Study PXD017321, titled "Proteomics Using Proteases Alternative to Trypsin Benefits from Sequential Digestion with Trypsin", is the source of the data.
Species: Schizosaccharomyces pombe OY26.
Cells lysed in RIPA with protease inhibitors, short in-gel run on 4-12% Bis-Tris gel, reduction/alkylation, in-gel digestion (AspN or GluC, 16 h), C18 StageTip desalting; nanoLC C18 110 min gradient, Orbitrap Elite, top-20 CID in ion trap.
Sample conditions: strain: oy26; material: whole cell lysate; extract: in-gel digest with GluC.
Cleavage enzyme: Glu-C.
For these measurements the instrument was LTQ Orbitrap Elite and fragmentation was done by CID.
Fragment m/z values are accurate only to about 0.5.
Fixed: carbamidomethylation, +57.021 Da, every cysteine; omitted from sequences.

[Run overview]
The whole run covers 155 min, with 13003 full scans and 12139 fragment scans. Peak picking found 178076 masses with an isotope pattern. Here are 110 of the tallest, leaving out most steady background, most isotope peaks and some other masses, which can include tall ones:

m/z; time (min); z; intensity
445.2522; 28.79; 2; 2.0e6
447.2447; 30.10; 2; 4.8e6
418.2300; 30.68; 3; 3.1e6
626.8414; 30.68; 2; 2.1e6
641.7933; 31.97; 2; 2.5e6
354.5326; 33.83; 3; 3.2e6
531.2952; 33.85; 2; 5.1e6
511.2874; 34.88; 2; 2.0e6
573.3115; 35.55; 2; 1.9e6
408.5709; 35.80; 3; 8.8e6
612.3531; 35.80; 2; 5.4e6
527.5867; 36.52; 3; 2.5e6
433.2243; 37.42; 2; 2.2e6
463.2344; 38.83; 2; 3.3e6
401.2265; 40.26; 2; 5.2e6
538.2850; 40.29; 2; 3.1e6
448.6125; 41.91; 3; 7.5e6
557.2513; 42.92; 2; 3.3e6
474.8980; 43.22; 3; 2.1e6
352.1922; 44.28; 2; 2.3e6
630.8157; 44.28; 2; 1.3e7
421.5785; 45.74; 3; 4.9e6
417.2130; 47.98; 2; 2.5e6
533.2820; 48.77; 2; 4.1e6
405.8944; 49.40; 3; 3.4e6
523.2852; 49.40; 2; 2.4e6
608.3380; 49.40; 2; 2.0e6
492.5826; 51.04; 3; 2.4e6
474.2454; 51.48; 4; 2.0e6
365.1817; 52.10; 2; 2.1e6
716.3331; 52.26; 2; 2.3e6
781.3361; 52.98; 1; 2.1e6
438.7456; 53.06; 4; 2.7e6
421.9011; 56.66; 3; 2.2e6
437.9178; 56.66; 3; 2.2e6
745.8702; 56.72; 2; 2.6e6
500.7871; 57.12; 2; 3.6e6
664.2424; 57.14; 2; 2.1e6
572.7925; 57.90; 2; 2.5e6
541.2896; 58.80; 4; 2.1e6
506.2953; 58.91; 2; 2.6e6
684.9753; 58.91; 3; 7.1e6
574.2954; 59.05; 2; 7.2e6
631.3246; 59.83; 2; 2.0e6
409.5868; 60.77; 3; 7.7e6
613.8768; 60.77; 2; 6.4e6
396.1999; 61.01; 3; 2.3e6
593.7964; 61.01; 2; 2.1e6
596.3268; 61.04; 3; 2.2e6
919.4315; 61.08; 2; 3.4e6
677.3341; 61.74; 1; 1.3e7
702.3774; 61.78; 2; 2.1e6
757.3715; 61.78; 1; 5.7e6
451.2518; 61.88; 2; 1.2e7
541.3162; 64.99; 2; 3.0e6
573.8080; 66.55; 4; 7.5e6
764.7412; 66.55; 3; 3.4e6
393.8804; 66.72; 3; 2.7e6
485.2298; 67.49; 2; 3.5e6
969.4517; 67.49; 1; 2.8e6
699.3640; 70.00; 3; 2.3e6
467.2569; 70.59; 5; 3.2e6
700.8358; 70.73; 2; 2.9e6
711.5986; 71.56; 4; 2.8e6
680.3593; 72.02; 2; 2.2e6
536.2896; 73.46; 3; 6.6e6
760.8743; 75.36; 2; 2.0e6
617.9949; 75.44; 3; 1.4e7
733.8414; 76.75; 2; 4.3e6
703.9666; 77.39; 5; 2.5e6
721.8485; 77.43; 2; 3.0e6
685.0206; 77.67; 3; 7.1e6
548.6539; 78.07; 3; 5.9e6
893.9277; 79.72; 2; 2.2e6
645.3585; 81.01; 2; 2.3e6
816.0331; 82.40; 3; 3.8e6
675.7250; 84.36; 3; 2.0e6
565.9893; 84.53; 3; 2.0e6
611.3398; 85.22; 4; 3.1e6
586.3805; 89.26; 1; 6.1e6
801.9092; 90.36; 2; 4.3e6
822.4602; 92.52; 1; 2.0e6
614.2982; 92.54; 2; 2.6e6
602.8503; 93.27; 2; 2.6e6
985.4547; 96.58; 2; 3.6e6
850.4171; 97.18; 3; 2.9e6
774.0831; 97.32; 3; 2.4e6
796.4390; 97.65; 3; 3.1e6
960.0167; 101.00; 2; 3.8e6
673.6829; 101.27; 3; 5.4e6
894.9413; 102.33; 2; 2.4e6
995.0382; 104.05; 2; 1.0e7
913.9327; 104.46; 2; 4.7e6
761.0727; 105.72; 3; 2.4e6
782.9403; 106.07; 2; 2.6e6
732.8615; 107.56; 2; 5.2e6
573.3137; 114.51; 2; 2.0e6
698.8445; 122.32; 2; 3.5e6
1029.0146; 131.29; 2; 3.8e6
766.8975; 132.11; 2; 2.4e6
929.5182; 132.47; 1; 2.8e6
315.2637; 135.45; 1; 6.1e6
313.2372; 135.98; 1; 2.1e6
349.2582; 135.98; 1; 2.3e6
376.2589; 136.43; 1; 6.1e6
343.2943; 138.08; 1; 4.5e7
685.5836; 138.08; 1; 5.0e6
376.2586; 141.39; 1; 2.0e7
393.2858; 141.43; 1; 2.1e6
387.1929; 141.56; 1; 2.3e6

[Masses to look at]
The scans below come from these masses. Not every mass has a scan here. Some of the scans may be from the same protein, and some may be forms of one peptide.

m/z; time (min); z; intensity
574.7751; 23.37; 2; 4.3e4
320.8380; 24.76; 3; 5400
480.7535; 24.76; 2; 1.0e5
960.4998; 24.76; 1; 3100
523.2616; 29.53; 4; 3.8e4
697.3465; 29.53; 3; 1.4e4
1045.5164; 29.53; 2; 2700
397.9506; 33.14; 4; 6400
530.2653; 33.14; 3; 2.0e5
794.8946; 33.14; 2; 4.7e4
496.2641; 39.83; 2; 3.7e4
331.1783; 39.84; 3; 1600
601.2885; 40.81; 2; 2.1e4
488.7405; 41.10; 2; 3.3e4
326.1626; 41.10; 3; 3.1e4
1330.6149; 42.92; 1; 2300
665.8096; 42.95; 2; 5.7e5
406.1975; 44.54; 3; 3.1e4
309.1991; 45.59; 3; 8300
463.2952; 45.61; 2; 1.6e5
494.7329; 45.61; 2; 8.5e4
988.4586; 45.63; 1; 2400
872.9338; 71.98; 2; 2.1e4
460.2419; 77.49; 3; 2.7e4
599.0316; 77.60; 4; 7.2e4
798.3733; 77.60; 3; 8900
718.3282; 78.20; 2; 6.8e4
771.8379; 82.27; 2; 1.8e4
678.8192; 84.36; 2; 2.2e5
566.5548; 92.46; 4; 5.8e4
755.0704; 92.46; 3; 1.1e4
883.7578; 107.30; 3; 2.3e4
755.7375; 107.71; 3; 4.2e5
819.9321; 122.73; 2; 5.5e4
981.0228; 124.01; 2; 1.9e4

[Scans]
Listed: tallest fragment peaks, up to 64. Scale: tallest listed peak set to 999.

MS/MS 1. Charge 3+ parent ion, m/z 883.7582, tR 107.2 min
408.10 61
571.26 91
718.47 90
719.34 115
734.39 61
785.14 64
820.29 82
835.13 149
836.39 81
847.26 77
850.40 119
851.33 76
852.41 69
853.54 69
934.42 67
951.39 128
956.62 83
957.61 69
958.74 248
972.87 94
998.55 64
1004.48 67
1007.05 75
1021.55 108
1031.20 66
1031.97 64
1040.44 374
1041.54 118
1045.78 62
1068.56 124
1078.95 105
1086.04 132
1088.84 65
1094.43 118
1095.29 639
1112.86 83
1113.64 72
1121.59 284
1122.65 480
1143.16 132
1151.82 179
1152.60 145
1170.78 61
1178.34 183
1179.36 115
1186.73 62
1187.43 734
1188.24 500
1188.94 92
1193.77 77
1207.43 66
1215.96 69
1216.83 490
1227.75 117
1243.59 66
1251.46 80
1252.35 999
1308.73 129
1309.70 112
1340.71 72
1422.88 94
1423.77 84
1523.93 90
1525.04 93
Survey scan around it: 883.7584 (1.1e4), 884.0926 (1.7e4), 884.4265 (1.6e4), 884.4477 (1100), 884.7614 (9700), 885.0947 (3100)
Ion assignments: 408.10 is y3 +MEE, 571.26 is y4 +Y, 734.39 is y5 +Y, 998.55 is y7 +TY, 1227.75 is y9 +TK, 1340.71 is y10 +L, 972.87 is y15(2+), 1094.43 is y17(2+) +PF, 1151.82 is y18(2+) +N, 853.54 is b7, 1068.56 is b9 +TN, 1422.88 is b12 +KIL, 1523.93 is b13 +T, 958.74 is b16(2+) +KTY, 1040.44 is b17(2+) +Y, 1121.59 is b18(2+) +Y, 1187.43 is b19(2+) +M, 718.47 is y11-H2O(2+), 836.39 is b7-NH3, 1031.20 is b17-H2O(2+), 1112.86 is b18-H2O(2+), 1178.34 is b19-H2O(2+), 835.13 is y20(3+) or b20(3+), 1251.46 is y20(2+) or b20(2+), 1423.77 is b12 isotope, 1525.04 is b13 isotope
Candidates:
- FAENPFFTNKILTKTYYYMEE | 0.99
Protein: Putative nucleosome assembly protein C364.06 (SPCC364.06, O59797)

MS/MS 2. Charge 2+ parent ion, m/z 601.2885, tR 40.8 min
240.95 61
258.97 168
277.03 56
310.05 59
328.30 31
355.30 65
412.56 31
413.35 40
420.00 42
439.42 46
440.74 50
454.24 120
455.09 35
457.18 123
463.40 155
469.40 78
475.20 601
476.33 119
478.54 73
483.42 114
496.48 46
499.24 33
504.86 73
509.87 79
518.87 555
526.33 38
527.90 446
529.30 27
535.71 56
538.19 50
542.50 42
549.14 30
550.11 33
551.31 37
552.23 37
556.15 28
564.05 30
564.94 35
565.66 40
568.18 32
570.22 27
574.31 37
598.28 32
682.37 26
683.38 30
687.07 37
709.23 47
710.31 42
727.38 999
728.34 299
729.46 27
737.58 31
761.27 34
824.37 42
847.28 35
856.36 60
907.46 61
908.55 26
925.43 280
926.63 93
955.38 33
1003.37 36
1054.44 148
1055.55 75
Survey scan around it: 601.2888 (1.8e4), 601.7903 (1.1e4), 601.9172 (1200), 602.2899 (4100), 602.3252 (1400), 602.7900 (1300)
Ion assignments: 277.03 is y2 +EE, 475.20 is y4 +PT, 847.28 is y8, 1003.37 is y9 +R, 355.30 is b3 +VVR, 483.42 is b5 +GA, 598.28 is b6 +D, 727.38 is b7 +E, 824.37 is b8 +P, 925.43 is b9 +T, 463.40 is b9(2+), 1054.44 is b10 +E, 527.90 is b10(2+), 457.18 is y4-H2O, 907.46 is b9-H2O, 454.24 is b9-H2O(2+), 518.87 is b10-H2O(2+), 476.33 is y4 isotope, 728.34 is b7 isotope, 926.63 is b9 isotope, 1055.55 is b10 isotope
Candidates:
- VVRGADEPTEE | 0.99
Protein: Putative nucleosome assembly protein C364.06 (SPCC364.06, O59797)

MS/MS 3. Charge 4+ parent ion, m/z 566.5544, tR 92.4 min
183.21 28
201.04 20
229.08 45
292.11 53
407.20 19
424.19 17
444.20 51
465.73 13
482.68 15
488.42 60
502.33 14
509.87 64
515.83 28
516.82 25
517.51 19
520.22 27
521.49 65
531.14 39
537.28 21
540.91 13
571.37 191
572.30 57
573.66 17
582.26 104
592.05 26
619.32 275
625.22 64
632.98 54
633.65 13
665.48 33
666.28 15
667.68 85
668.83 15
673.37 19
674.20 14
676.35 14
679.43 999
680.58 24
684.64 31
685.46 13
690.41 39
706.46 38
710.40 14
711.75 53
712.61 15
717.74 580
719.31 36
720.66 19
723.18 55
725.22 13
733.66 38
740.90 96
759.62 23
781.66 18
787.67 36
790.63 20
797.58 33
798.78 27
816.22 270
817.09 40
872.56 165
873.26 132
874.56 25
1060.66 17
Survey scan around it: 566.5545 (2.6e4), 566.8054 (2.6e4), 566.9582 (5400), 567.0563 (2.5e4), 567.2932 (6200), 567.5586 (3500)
Ion assignments: 571.37 is y5, 797.58 is y7 +LI, 592.05 is y10(2+) +KEK, 665.48 is y11(2+) +F, 723.18 is y12(2+) +D, 787.67 is y13(2+) +E, 816.22 is y14(2+) +G, 872.56 is y15(2+) +I, 582.26 is y15(3+), 679.43 is y17(3+) +YQ, 717.74 is y18(3+) +D, 520.22 is b4, 690.41 is b6 +IG, 790.63 is b13(2+), 572.30 is y5 isotope
Candidates:
- LDYQIGEDFKEKLIPRAVE | 0.99
Protein: Putative nucleosome assembly protein C364.06 (SPCC364.06, O59797)

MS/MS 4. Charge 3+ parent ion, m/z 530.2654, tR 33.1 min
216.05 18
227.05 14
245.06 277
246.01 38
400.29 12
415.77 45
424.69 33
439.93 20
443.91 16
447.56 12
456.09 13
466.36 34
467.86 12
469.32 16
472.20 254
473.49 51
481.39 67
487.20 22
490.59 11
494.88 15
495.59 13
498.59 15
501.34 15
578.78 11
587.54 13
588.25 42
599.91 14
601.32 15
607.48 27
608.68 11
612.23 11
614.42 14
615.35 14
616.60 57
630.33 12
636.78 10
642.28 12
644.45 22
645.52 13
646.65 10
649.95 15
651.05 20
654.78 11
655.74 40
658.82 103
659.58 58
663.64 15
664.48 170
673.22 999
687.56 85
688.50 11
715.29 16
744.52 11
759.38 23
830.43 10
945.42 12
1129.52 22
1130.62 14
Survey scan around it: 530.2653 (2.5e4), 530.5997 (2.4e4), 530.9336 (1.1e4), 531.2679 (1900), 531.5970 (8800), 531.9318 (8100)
Ion assignments: 245.06 is y2 +PE, 644.45 is y6, 759.38 is y7 +D, 466.36 is y9(2+) +GD, 687.56 is y13(2+), 472.20 is b4, 415.77 is b8(2+), 473.49 is b9(2+) +D, 588.25 is b11(2+) +TK, 616.60 is b12(2+) +G, 673.22 is b13(2+) +I, 481.39 is b14(3+) +P, 607.48 is b12-H2O(2+)
Candidates:
- SKKQEGGDDTKGIPE | 0.99
Protein: Putative nucleosome assembly protein C364.06 (SPCC364.06, O59797)

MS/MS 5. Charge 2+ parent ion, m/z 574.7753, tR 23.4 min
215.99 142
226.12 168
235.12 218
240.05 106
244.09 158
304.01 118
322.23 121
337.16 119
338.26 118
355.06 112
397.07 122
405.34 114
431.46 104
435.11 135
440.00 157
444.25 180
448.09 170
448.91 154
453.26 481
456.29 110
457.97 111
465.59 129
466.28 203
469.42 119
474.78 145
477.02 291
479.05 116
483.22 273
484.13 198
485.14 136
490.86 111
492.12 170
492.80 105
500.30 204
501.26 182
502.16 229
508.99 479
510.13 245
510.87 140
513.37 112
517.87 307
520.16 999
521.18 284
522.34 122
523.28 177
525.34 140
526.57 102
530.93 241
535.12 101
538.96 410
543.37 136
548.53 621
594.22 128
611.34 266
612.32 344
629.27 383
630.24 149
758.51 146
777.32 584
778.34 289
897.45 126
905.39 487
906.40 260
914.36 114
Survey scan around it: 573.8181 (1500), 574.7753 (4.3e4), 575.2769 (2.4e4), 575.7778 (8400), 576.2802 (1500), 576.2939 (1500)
Ion assignments: 235.12 is y2 +SE, 322.23 is y3 +S, 520.16 is y5 +PT, 777.32 is y7 +KE, 905.39 is y8 +K, 453.26 is y8(2+), 517.87 is y9(2+) +E, 244.09 is b2 +NE, 500.30 is b4 +KK, 629.27 is b5 +E, 914.36 is b8 +PTS, 502.16 is y5-H2O, 226.12 is b2-H2O, 355.06 is b3-NH3, 483.22 is b4-NH3, 611.34 is b5-H2O, 215.99 is a2, 521.18 is y5 isotope, 630.24 is b5 isotope, 778.34 is y7 isotope, 906.40 is y8 isotope
Candidates:
- NEKKEPTSSE | 0.99
Protein: Putative nucleosome assembly protein C364.06 (SPCC364.06, O59797)

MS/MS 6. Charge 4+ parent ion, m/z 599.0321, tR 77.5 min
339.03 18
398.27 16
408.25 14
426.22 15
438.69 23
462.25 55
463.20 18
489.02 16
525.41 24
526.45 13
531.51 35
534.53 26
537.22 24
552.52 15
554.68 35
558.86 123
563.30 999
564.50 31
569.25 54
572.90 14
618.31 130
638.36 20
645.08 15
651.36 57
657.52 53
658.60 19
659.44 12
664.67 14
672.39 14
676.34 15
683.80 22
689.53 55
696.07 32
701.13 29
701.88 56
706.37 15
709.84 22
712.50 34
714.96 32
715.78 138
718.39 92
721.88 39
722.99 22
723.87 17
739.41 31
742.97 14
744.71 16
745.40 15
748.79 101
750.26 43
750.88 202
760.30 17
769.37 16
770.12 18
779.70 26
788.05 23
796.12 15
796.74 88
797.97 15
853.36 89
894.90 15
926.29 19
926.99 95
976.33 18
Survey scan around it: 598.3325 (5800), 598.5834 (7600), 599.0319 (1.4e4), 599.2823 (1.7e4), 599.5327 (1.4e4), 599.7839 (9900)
Ion assignments: 462.25 is y3 +WKE, 657.52 is y11(2+), 714.96 is y12(2+) +D, 796.74 is y13(2+) +Y, 853.36 is y14(2+) +L, 618.31 is y15(3+) +F, 718.39 is y18(3+) +SNV, 563.30 is y14-H2O(3+) or y14-NH3(3+), 463.20 is y3 isotope
Candidates:
- SGPSNVFLYDHAEGDKVDWKE | 0.99
Protein: Putative nucleosome assembly protein C364.06 (SPCC364.06, O59797)

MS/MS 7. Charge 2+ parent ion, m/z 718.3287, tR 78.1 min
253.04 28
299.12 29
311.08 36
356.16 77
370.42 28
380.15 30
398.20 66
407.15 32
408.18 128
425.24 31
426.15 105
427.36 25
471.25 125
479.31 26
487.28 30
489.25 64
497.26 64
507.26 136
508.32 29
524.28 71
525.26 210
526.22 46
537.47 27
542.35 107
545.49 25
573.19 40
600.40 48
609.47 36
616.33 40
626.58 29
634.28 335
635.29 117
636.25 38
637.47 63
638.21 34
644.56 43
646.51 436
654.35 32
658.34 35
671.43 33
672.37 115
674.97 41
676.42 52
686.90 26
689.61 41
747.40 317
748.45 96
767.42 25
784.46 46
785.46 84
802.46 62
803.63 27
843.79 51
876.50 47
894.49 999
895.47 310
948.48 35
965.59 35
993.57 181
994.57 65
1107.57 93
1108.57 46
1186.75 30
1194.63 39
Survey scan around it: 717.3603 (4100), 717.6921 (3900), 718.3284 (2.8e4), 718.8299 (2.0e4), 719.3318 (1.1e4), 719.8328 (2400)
Ion assignments: 356.16 is y3 +HAE, 471.25 is y4 +D, 634.28 is y5 +Y, 747.40 is y6 +L, 894.49 is y7 +F, 993.57 is y8 +V, 497.26 is y8(2+), 1107.57 is y9 +N, 1194.63 is y10 +S, 646.51 is y11(2+) +P, 674.97 is y12(2+) +G, 542.35 is b6, 802.46 is b8 +FL, 965.59 is b9 +Y, 616.33 is y5-H2O, 876.50 is y7-H2O, 425.24 is b5-H2O, 426.15 is b5-NH3, 524.28 is b6-H2O, 525.26 is b6-NH3, 671.43 is b7-H2O, 672.37 is b7-NH3, 784.46 is b8-H2O, 785.46 is b8-NH3, 948.48 is b9-NH3, 526.22 is b6-NH3 isotope, 635.29 is y5 isotope, 748.45 is y6 isotope, 803.63 is b8 isotope, 895.47 is y7 isotope, 994.57 is y8 isotope, 1108.57 is y9 isotope
Candidates:
- SGPSNVFLYDHAE | 0.99
Protein: Putative nucleosome assembly protein C364.06 (SPCC364.06, O59797)

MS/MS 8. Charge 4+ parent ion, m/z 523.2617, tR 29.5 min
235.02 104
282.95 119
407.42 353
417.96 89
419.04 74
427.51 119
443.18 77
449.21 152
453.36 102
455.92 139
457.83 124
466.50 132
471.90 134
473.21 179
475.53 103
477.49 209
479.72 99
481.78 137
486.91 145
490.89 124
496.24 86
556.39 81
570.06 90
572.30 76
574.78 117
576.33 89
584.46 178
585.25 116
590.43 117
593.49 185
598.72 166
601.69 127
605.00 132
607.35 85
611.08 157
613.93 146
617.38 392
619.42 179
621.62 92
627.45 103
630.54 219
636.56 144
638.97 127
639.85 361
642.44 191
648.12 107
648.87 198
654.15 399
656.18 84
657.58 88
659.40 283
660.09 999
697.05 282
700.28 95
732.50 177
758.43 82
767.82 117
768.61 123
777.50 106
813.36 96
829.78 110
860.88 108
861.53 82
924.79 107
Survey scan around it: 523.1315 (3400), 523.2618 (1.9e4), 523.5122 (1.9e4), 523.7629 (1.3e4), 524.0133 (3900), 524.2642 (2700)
Ion assignments: 235.02 is y2 +SE, 574.78 is y10(2+), 697.05 is y12(2+) +DE, 732.50 is y13(2+) +A, 767.82 is y14(2+) +A, 860.88 is y16(2+) +GE, 617.38 is y17(3+) +K, 660.09 is y18(3+) +K, 556.39 is b5, 627.45 is b6 +A, 813.36 is b8 +AD, 407.42 is b8(2+), 471.90 is b9(2+) +E, 593.49 is b11(2+) +NE, 657.58 is b12(2+) +K
Candidates:
- IKKGEAADENEKKEPTSSE | 0.99
Protein: Putative nucleosome assembly protein C364.06 (SPCC364.06, O59797)

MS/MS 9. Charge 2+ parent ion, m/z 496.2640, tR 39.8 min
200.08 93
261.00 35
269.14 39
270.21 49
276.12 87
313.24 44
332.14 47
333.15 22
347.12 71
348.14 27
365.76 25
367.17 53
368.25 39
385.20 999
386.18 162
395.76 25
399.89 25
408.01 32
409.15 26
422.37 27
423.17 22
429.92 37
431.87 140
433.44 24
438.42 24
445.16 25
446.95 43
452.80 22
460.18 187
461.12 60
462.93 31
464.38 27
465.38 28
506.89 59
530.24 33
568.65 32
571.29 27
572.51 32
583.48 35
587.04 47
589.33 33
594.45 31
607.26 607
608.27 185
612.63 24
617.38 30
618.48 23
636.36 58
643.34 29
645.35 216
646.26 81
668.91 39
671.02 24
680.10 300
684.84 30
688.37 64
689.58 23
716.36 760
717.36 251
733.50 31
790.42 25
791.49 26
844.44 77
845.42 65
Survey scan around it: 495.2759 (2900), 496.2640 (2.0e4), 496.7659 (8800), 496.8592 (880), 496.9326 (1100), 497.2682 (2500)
Ion assignments: 276.12 is y2 +KE, 347.12 is y3 +A, 607.26 is y5 +PY, 270.21 is b2 +RL, 385.20 is b3 +D, 645.35 is b5 +PY, 716.36 is b6 +A, 844.44 is b7 +K, 589.33 is y5-H2O, 367.17 is b3-H2O, 688.37 is a6, 386.18 is b3 isotope, 608.27 is y5 isotope, 646.26 is b5 isotope, 717.36 is b6 isotope
Candidates:
- RLDPYAKE | 0.99
Protein: Protein MIX23 (cid2, O74982)

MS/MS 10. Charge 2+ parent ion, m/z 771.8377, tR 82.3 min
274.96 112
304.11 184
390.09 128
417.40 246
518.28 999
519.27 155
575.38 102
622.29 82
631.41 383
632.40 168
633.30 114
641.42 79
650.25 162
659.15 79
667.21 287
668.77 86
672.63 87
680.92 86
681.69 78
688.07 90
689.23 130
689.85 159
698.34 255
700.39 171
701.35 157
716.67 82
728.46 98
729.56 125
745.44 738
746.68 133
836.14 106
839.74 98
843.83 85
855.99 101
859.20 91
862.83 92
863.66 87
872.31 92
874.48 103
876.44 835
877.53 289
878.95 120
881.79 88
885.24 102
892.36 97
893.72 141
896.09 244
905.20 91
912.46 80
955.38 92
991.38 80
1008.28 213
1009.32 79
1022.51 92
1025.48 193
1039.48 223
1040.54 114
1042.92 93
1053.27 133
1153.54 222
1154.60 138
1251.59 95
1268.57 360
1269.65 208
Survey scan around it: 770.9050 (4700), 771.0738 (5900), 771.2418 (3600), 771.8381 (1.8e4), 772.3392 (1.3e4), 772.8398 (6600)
Ion assignments: 304.11 is y2 +RE, 518.28 is y4 +TL, 631.41 is y5 +L, 745.44 is y6 +N, 876.44 is y7 +M, 1039.48 is y8 +Y, 1153.54 is y9 +N, 1268.57 is y10 +D, 274.96 is b2 +NC, 390.09 is b3 +D, 667.21 is b5 +NY, 1025.48 is b8 +MNL, 1022.51 is y8-NH3, 1251.59 is y10-NH3, 650.25 is b5-NH3, 1008.28 is b8-NH3, 519.27 is y4 isotope, 632.40 is y5 isotope, 877.53 is y7 isotope, 1009.32 is b8-NH3 isotope, 1040.54 is y8 isotope, 1154.60 is y9 isotope, 1269.65 is y10 isotope
Candidates:
- NCDNYMNLTLRE | 0.99
Protein: LSM complex subunit lsm4 (lsm4, O14352)

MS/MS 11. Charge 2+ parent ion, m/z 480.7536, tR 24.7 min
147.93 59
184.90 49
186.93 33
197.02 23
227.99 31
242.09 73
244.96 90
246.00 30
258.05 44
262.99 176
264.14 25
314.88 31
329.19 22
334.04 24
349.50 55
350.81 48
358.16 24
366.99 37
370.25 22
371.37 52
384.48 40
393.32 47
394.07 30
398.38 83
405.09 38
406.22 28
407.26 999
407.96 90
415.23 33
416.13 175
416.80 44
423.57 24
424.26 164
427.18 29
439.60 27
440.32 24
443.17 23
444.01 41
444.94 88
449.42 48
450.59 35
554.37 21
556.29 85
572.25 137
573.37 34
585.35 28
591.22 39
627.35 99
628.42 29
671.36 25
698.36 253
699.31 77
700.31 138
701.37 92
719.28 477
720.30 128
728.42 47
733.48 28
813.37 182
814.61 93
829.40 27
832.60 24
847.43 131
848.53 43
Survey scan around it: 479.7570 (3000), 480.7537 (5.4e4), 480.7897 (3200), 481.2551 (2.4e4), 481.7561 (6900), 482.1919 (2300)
Against scan 8, this peptide measures about 1129.53 Da lighter. The peaks in common include that scan's b5, b6, b8 and b8(2+).
Ion assignments: 147.93 is y1 +E, 262.99 is y2 +D, 334.04 is y3 +A, 405.09 is y4 +A, 591.22 is y6 +GE, 719.28 is y7 +K, 847.43 is y8 +K, 424.26 is y8(2+), 242.09 is b2 +IK, 370.25 is b3 +K, 427.18 is b4 +G, 556.29 is b5 +E, 627.35 is b6 +A, 698.36 is b7 +A, 813.37 is b8 +D, 407.26 is b8(2+), 244.96 is y2-H2O, 829.40 is y8-H2O, 628.42 is b6 isotope, 699.31 is b7 isotope, 720.30 is y7 isotope, 848.53 is y8 isotope
Candidates:
- IKKGEAADE | 0.99
Protein: Putative nucleosome assembly protein C364.06 (SPCC364.06, O59797)

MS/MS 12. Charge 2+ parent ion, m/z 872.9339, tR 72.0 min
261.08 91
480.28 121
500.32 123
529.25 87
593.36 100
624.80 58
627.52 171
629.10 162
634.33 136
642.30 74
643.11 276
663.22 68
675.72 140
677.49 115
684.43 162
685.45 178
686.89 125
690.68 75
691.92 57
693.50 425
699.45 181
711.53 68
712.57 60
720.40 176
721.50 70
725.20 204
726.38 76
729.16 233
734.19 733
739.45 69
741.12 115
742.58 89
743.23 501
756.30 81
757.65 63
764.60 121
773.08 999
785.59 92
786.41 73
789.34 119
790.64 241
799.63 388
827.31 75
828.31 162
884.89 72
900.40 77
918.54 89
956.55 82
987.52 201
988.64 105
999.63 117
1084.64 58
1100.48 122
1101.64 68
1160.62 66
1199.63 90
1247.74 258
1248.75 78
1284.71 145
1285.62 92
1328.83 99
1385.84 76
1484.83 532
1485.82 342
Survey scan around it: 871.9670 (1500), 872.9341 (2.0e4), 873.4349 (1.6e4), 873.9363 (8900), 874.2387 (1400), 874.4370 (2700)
Ion assignments: 261.08 is y2 +IE, 789.34 is y7, 918.54 is y8 +E, 1160.62 is y10 +NQ, 1247.74 is y11 +S, 773.08 is y14(2+) +PTV, 699.45 is b7, 827.31 is b8 +Q, 956.55 is b9 +E, 1084.64 is b10 +K, 1199.63 is b11 +D, 1328.83 is b12 +E, 1385.84 is b13 +G, 693.50 is b13(2+), 1484.83 is b14 +V, 743.23 is b14(2+), 799.63 is b15(2+) +I, 900.40 is y8-H2O, 480.28 is b5-H2O, 734.19 is b14-H2O(2+), 1248.75 is y11 isotope, 1485.82 is b14 isotope
Candidates:
- SLPTVSNQEKDEGVIE | 0.99
Protein: UBX domain-containing protein 4 (ubx4, Q9P7L2)

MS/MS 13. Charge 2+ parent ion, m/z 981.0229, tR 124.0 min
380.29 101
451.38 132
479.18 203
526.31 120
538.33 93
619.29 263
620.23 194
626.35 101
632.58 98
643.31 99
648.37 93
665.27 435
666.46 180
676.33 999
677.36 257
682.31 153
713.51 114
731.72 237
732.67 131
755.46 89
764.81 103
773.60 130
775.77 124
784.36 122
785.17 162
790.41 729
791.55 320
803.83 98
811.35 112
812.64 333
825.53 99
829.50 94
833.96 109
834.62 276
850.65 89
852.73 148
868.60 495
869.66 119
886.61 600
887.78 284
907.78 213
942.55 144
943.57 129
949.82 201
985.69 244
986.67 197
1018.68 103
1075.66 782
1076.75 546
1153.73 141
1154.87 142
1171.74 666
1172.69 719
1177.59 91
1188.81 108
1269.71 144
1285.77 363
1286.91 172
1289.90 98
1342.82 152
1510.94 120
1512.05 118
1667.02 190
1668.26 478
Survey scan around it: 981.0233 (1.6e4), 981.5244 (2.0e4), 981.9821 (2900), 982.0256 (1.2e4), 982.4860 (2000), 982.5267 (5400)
Ion assignments: no assignments
Candidates: unidentified

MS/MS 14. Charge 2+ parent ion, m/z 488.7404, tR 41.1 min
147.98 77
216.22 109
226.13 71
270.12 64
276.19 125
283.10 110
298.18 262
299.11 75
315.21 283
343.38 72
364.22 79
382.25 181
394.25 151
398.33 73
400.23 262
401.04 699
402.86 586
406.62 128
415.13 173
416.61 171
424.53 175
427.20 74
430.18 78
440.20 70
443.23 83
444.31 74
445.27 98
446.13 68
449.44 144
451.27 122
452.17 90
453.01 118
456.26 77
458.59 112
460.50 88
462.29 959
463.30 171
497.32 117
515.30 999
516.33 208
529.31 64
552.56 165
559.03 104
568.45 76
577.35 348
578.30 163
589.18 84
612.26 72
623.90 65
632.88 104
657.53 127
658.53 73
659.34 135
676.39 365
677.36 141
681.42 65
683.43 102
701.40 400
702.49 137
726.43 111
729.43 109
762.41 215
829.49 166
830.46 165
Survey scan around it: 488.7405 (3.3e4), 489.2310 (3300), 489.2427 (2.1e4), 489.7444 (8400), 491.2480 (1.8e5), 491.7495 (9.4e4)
Ion assignments: 147.98 is y1 +E, 276.19 is y2 +K, 462.29 is y3 +W, 577.35 is y4 +D, 676.39 is y5 +V, 402.86 is y6(2+) +K, 460.50 is y7(2+) +D, 400.23 is b4, 515.30 is b5 +D, 701.40 is b6 +W, 829.49 is b7 +K, 445.27 is y3-NH3, 659.34 is y5-NH3, 283.10 is b3-H2O, 382.25 is b4-H2O, 497.32 is b5-H2O, 683.43 is b6-H2O, 463.30 is y3 isotope, 516.33 is b5 isotope, 578.30 is y4 isotope, 677.36 is y5 isotope, 702.49 is b6 isotope
Candidates:
- GDKVDWKE | 0.99
Protein: Putative nucleosome assembly protein C364.06 (SPCC364.06, O59797)

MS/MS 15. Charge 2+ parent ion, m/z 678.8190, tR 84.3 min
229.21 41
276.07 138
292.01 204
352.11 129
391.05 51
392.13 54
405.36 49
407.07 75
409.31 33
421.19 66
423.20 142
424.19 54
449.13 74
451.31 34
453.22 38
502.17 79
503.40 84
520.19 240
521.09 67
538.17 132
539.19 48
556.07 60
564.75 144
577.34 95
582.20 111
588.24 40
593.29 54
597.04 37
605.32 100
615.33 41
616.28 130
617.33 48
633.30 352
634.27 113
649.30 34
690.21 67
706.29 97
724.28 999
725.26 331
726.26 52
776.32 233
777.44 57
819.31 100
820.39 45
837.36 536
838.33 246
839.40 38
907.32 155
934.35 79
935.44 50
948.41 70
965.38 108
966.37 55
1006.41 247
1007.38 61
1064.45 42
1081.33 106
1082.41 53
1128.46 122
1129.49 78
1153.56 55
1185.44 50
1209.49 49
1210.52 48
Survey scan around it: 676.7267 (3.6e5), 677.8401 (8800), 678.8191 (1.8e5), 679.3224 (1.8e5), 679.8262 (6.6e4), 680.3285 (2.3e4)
Ion assignments: 276.07 is y2 +KE, 423.20 is y3 +F, 538.17 is y4 +D, 724.28 is y6 +GE, 837.36 is y7 +I, 965.38 is y8 +Q, 1128.46 is y9 +Y, 564.75 is y9(2+), 392.13 is b3 +LDY, 520.19 is b4 +Q, 633.30 is b5 +I, 690.21 is b6 +G, 819.31 is b7 +E, 934.35 is b8 +D, 1081.33 is b9 +F, 1209.49 is b10 +K, 649.30 is y5-H2O, 706.29 is y6-H2O, 948.41 is y8-NH3, 502.17 is b4-H2O, 615.33 is b5-H2O, 616.28 is b5-NH3, 1064.45 is b9-NH3, 605.32 is a5 or b10(2+), 424.19 is y3 isotope, 539.19 is y4 isotope, 617.33 is b5-NH3 isotope, 634.27 is b5 isotope, 725.26 is y6 isotope, 838.33 is y7 isotope, 935.44 is b8 isotope, 966.37 is y8 isotope, 1082.41 is b9 isotope, 1129.49 is y9 isotope
Candidates:
- LDYQIGEDFKE | 0.99
Protein: Putative nucleosome assembly protein C364.06 (SPCC364.06, O59797)

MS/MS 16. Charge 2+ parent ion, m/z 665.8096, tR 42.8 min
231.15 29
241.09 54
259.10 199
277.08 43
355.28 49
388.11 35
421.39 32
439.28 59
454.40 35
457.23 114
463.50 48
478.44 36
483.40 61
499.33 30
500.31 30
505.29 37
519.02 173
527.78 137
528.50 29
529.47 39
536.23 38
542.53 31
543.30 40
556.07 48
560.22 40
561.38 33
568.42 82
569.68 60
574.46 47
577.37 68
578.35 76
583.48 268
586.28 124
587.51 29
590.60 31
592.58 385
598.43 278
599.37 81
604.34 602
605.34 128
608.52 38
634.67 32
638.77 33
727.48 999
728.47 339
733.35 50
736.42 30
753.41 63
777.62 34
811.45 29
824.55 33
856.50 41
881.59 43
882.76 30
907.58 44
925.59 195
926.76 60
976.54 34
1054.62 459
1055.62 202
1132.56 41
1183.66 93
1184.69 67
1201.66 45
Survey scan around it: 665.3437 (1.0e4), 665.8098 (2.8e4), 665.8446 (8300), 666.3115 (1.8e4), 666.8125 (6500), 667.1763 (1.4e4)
Compared with scan 2, this peptide measures about 129.04 Da heavier. Recurring here: that scan's b5, b6, b7, b8, b9, b10, b10(2+) and y2. Shifted by that mass: scan 2's y4 to 604.34 (y5 here), y8 to 976.54 (y9 here), y9 to 1132.56 (y10 here).
Ion assignments: 277.08 is y2 +EE, 604.34 is y5 +PTE, 733.35 is y6 +E, 976.54 is y9 +GAD, 1132.56 is y10 +R, 355.28 is b3 +VVR, 483.40 is b5 +GA, 598.43 is b6 +D, 727.48 is b7 +E, 824.55 is b8 +P, 925.59 is b9 +T, 1054.62 is b10 +E, 527.78 is b10(2+), 1183.66 is b11 +E, 592.58 is b11(2+), 259.10 is y2-H2O, 586.28 is y5-H2O, 907.58 is b9-H2O, 519.02 is b10-H2O(2+), 583.48 is b11-H2O(2+), 599.37 is b6 isotope, 605.34 is y5 isotope, 728.47 is b7 isotope, 926.76 is b9 isotope, 1055.62 is b10 isotope, 1184.69 is b11 isotope
Candidates:
- VVRGADEPTEEE | 0.99
Protein: Putative nucleosome assembly protein C364.06 (SPCC364.06, O59797)

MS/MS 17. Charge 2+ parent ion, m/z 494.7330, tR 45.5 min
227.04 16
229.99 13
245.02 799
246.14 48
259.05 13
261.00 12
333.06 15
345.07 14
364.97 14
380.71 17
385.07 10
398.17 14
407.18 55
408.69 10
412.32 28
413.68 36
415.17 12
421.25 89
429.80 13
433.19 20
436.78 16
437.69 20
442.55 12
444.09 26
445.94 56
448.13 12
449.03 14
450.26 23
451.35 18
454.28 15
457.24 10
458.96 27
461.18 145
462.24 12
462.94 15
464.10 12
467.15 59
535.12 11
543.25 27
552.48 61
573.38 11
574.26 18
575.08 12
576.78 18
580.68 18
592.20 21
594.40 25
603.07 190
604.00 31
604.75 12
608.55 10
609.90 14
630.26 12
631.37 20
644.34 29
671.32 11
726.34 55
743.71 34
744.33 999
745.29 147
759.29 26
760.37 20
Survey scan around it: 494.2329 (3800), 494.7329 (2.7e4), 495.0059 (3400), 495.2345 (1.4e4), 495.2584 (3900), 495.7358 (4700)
Against scan 4, the neutral mass is about 600.32 Da lighter. Shared peaks include that scan's y2, y6 and y7.
Ion assignments: 245.02 is y2 +PE, 543.25 is y5 +KGI, 644.34 is y6 +T, 759.29 is y7 +D, 445.94 is b5, 744.33 is b8 +KGI, 421.25 is b9(2+) +P, 726.34 is b8-H2O, 745.29 is b8 isotope
Candidates:
- GGDDTKGIPE | 0.99
Protein: Putative nucleosome assembly protein C364.06 (SPCC364.06, O59797)

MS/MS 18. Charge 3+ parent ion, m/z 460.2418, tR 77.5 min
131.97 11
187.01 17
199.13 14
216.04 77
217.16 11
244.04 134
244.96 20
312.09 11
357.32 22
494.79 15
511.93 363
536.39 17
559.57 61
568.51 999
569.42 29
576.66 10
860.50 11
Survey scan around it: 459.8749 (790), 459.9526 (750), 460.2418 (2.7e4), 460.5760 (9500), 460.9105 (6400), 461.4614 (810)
Ion assignments: 536.39 is y4, 511.93 is y8(2+), 568.51 is y9(2+) +L, 244.04 is b2 +GW, 357.32 is b3 +L, 559.57 is y9-H2O(2+), 216.04 is a2
Candidates:
- GWLSRDQFLKE | 0.90
Protein: Protein MIX23 (cid2, O74982)

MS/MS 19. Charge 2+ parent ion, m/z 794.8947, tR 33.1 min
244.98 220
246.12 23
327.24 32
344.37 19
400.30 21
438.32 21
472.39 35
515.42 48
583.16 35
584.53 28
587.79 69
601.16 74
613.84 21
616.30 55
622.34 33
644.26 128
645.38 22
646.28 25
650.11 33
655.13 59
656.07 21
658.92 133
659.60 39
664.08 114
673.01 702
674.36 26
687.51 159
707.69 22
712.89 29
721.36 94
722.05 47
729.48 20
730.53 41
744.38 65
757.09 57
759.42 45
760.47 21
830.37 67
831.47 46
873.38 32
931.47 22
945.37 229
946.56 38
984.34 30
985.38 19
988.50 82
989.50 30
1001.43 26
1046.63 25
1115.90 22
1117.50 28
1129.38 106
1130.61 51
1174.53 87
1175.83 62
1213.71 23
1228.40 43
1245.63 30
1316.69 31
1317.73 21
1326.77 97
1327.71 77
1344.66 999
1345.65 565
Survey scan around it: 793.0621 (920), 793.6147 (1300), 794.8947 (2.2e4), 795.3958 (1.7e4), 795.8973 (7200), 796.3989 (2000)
The same neutral mass as scan 4, in a different charge state and at about the same time. Shared peaks include scan 4's b4, b13(2+), y2, y6, y7 and y13(2+).
Ion assignments: 244.98 is y2 +PE, 644.26 is y6, 759.42 is y7 +D, 931.47 is y9 +GD, 988.50 is y10 +G, 1117.50 is y11 +E, 1245.63 is y12 +Q, 687.51 is y13(2+) +K, 472.39 is b4, 601.16 is b5 +E, 830.37 is b8 +GGD, 945.37 is b9 +D, 1174.53 is b11 +TK, 1344.66 is b13 +GI, 673.01 is b13(2+), 721.36 is b14(2+) +P, 1228.40 is y12-NH3, 327.24 is b3-NH3, 645.38 is y6 isotope, 760.47 is y7 isotope, 831.47 is b8 isotope, 946.56 is b9 isotope, 989.50 is y10 isotope, 1345.65 is b13 isotope
Candidates:
- SKKQEGGDDTKGIPE | 0.99
Protein: Putative nucleosome assembly protein C364.06 (SPCC364.06, O59797)

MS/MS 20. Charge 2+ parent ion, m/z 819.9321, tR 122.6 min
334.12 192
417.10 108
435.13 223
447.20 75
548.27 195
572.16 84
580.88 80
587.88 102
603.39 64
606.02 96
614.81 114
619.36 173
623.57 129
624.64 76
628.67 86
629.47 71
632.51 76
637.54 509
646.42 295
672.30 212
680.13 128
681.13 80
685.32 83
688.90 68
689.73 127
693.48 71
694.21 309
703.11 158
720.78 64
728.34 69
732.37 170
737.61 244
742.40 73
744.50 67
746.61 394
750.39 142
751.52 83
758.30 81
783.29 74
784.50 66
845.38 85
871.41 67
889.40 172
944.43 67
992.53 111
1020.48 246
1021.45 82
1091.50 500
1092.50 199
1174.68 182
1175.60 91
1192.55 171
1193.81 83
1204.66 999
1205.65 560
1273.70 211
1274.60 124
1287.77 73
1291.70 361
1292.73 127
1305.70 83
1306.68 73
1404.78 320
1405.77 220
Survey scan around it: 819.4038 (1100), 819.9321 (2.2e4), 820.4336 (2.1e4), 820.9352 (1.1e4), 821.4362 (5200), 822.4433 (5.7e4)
Ion assignments: 435.13 is y4, 889.40 is y8, 1020.48 is y9 +M, 1091.50 is y10 +A, 1192.55 is y11 +T, 1305.70 is y12 +L, 334.12 is b2 +FW, 447.20 is b3 +L, 619.36 is b5 +TA, 750.39 is b6 +M, 992.53 is b8 +KN, 1204.66 is b10 +VL, 1291.70 is b11 +S, 646.42 is b11(2+), 1404.78 is b12 +L, 417.10 is y4-H2O, 871.41 is y8-H2O, 1287.77 is y12-H2O, 732.37 is b6-H2O, 1273.70 is b11-H2O, 548.27 is y5 or b4, 746.61 is y13(2+) or b13(2+), 751.52 is b6 isotope, 1021.45 is y9 isotope, 1092.50 is y10 isotope, 1205.65 is b10 isotope, 1292.73 is b11 isotope, 1306.68 is y12 isotope, 1405.77 is b12 isotope
Candidates:
- FWLTAMKNVLSLSE | 0.99
Protein: Putative nucleosome assembly protein C364.06 (SPCC364.06, O59797)

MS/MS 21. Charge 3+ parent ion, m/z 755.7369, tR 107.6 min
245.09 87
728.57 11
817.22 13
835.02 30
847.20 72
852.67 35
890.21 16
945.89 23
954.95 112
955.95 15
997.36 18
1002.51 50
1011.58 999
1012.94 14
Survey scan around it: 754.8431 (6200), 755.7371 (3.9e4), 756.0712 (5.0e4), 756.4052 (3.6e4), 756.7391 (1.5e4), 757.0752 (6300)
Ion assignments: 245.09 is y2 +PE, 954.95 is y18(2+) or b19(2+)
Candidates:
- AIDGKLGSLLHLTSEGVSELPE | 0.60
Protein: Putative nucleosome assembly protein C364.06 (SPCC364.06, O59797), if the peptide is right

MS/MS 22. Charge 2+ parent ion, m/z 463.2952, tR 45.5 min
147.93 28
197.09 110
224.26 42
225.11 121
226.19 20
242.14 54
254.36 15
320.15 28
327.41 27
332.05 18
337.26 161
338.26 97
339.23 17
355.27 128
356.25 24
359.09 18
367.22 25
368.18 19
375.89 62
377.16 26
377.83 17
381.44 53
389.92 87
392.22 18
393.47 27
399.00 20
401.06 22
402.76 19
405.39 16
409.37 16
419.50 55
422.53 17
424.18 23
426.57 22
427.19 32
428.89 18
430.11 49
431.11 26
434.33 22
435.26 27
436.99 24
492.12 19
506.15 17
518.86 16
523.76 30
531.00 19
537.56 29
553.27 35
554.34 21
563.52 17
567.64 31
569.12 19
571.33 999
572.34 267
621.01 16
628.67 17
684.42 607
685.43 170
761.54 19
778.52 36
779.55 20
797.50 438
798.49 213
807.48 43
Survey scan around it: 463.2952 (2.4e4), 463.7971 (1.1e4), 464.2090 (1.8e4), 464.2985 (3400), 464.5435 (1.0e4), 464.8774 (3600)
Ion assignments: 147.93 is y1 +E, 571.33 is y5, 684.42 is y6 +I, 797.50 is y7 +L, 242.14 is b2 +KL, 355.27 is b3 +I, 778.52 is b7, 389.92 is b7(2+), 553.27 is y5-H2O, 224.26 is b2-H2O, 225.11 is b2-NH3, 337.26 is b3-H2O, 434.33 is b4-H2O, 435.26 is b4-NH3, 327.41 is a3, 356.25 is b3 isotope, 572.34 is y5 isotope, 685.43 is y6 isotope, 798.49 is y7 isotope
Candidates:
- KLIPRAVE | 0.99
Protein: Putative nucleosome assembly protein C364.06 (SPCC364.06, O59797)

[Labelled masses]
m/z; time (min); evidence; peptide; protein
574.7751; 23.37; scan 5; NEKKEPTSSE; SPCC364.06
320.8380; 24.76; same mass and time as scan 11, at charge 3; IKKGEAADE; SPCC364.06
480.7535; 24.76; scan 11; IKKGEAADE; SPCC364.06
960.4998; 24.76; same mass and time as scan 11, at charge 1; IKKGEAADE; SPCC364.06
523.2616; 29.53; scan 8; IKKGEAADENEKKEPTSSE; SPCC364.06
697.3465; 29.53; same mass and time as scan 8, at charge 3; IKKGEAADENEKKEPTSSE; SPCC364.06
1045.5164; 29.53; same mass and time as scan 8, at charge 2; IKKGEAADENEKKEPTSSE; SPCC364.06
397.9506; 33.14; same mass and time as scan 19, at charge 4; SKKQEGGDDTKGIPE; SPCC364.06
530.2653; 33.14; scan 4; SKKQEGGDDTKGIPE; SPCC364.06
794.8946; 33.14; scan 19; SKKQEGGDDTKGIPE; SPCC364.06
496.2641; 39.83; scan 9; RLDPYAKE; cid2
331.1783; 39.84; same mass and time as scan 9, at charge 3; RLDPYAKE; cid2
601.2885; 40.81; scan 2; VVRGADEPTEE; SPCC364.06
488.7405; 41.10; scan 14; GDKVDWKE; SPCC364.06
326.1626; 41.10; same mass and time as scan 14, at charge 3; GDKVDWKE; SPCC364.06
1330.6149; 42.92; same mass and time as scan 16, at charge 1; VVRGADEPTEEE; SPCC364.06
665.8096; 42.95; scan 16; VVRGADEPTEEE; SPCC364.06
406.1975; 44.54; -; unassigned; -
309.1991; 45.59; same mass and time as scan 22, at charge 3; KLIPRAVE; SPCC364.06
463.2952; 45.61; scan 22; KLIPRAVE; SPCC364.06
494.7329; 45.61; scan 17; GGDDTKGIPE; SPCC364.06
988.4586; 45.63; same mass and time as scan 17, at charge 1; GGDDTKGIPE; SPCC364.06
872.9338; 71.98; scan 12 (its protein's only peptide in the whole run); SLPTVSNQEKDEGVIE; ubx4 (rests on one peptide)
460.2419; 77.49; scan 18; GWLSRDQFLKE; cid2
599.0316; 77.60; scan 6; SGPSNVFLYDHAEGDKVDWKE; SPCC364.06
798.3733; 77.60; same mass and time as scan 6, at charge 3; SGPSNVFLYDHAEGDKVDWKE; SPCC364.06
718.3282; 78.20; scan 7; SGPSNVFLYDHAE; SPCC364.06
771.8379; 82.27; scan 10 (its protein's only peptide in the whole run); NCDNYMNLTLRE; lsm4 (rests on one peptide)
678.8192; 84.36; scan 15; LDYQIGEDFKE; SPCC364.06
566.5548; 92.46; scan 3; LDYQIGEDFKEKLIPRAVE; SPCC364.06
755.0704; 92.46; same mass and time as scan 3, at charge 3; LDYQIGEDFKEKLIPRAVE; SPCC364.06
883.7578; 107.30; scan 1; FAENPFFTNKILTKTYYYMEE; SPCC364.06
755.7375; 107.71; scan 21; AIDGKLGSLLHLTSEGVSELPE (uncertain); SPCC364.06, if the peptide is right
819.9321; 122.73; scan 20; FWLTAMKNVLSLSE; SPCC364.06
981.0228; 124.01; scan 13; unassigned; -

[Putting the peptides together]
- Scans 1, 2, 3, 4, 5, 6, 7, 8, 11, 14, 15, 16, 17, 19, 20 and 22: 15 peptides of Putative nucleosome assembly protein C364.06 (SPCC364.06, O59797). These scans cover residues 121-180, 212-253 and 314-332 of its 393 residues. Scan 21 may belong here too.
- Scans 9 and 18: 2 peptides of Protein MIX23 (cid2, O74982). These scans cover residues 63-73 and 110-117 of its 167 residues.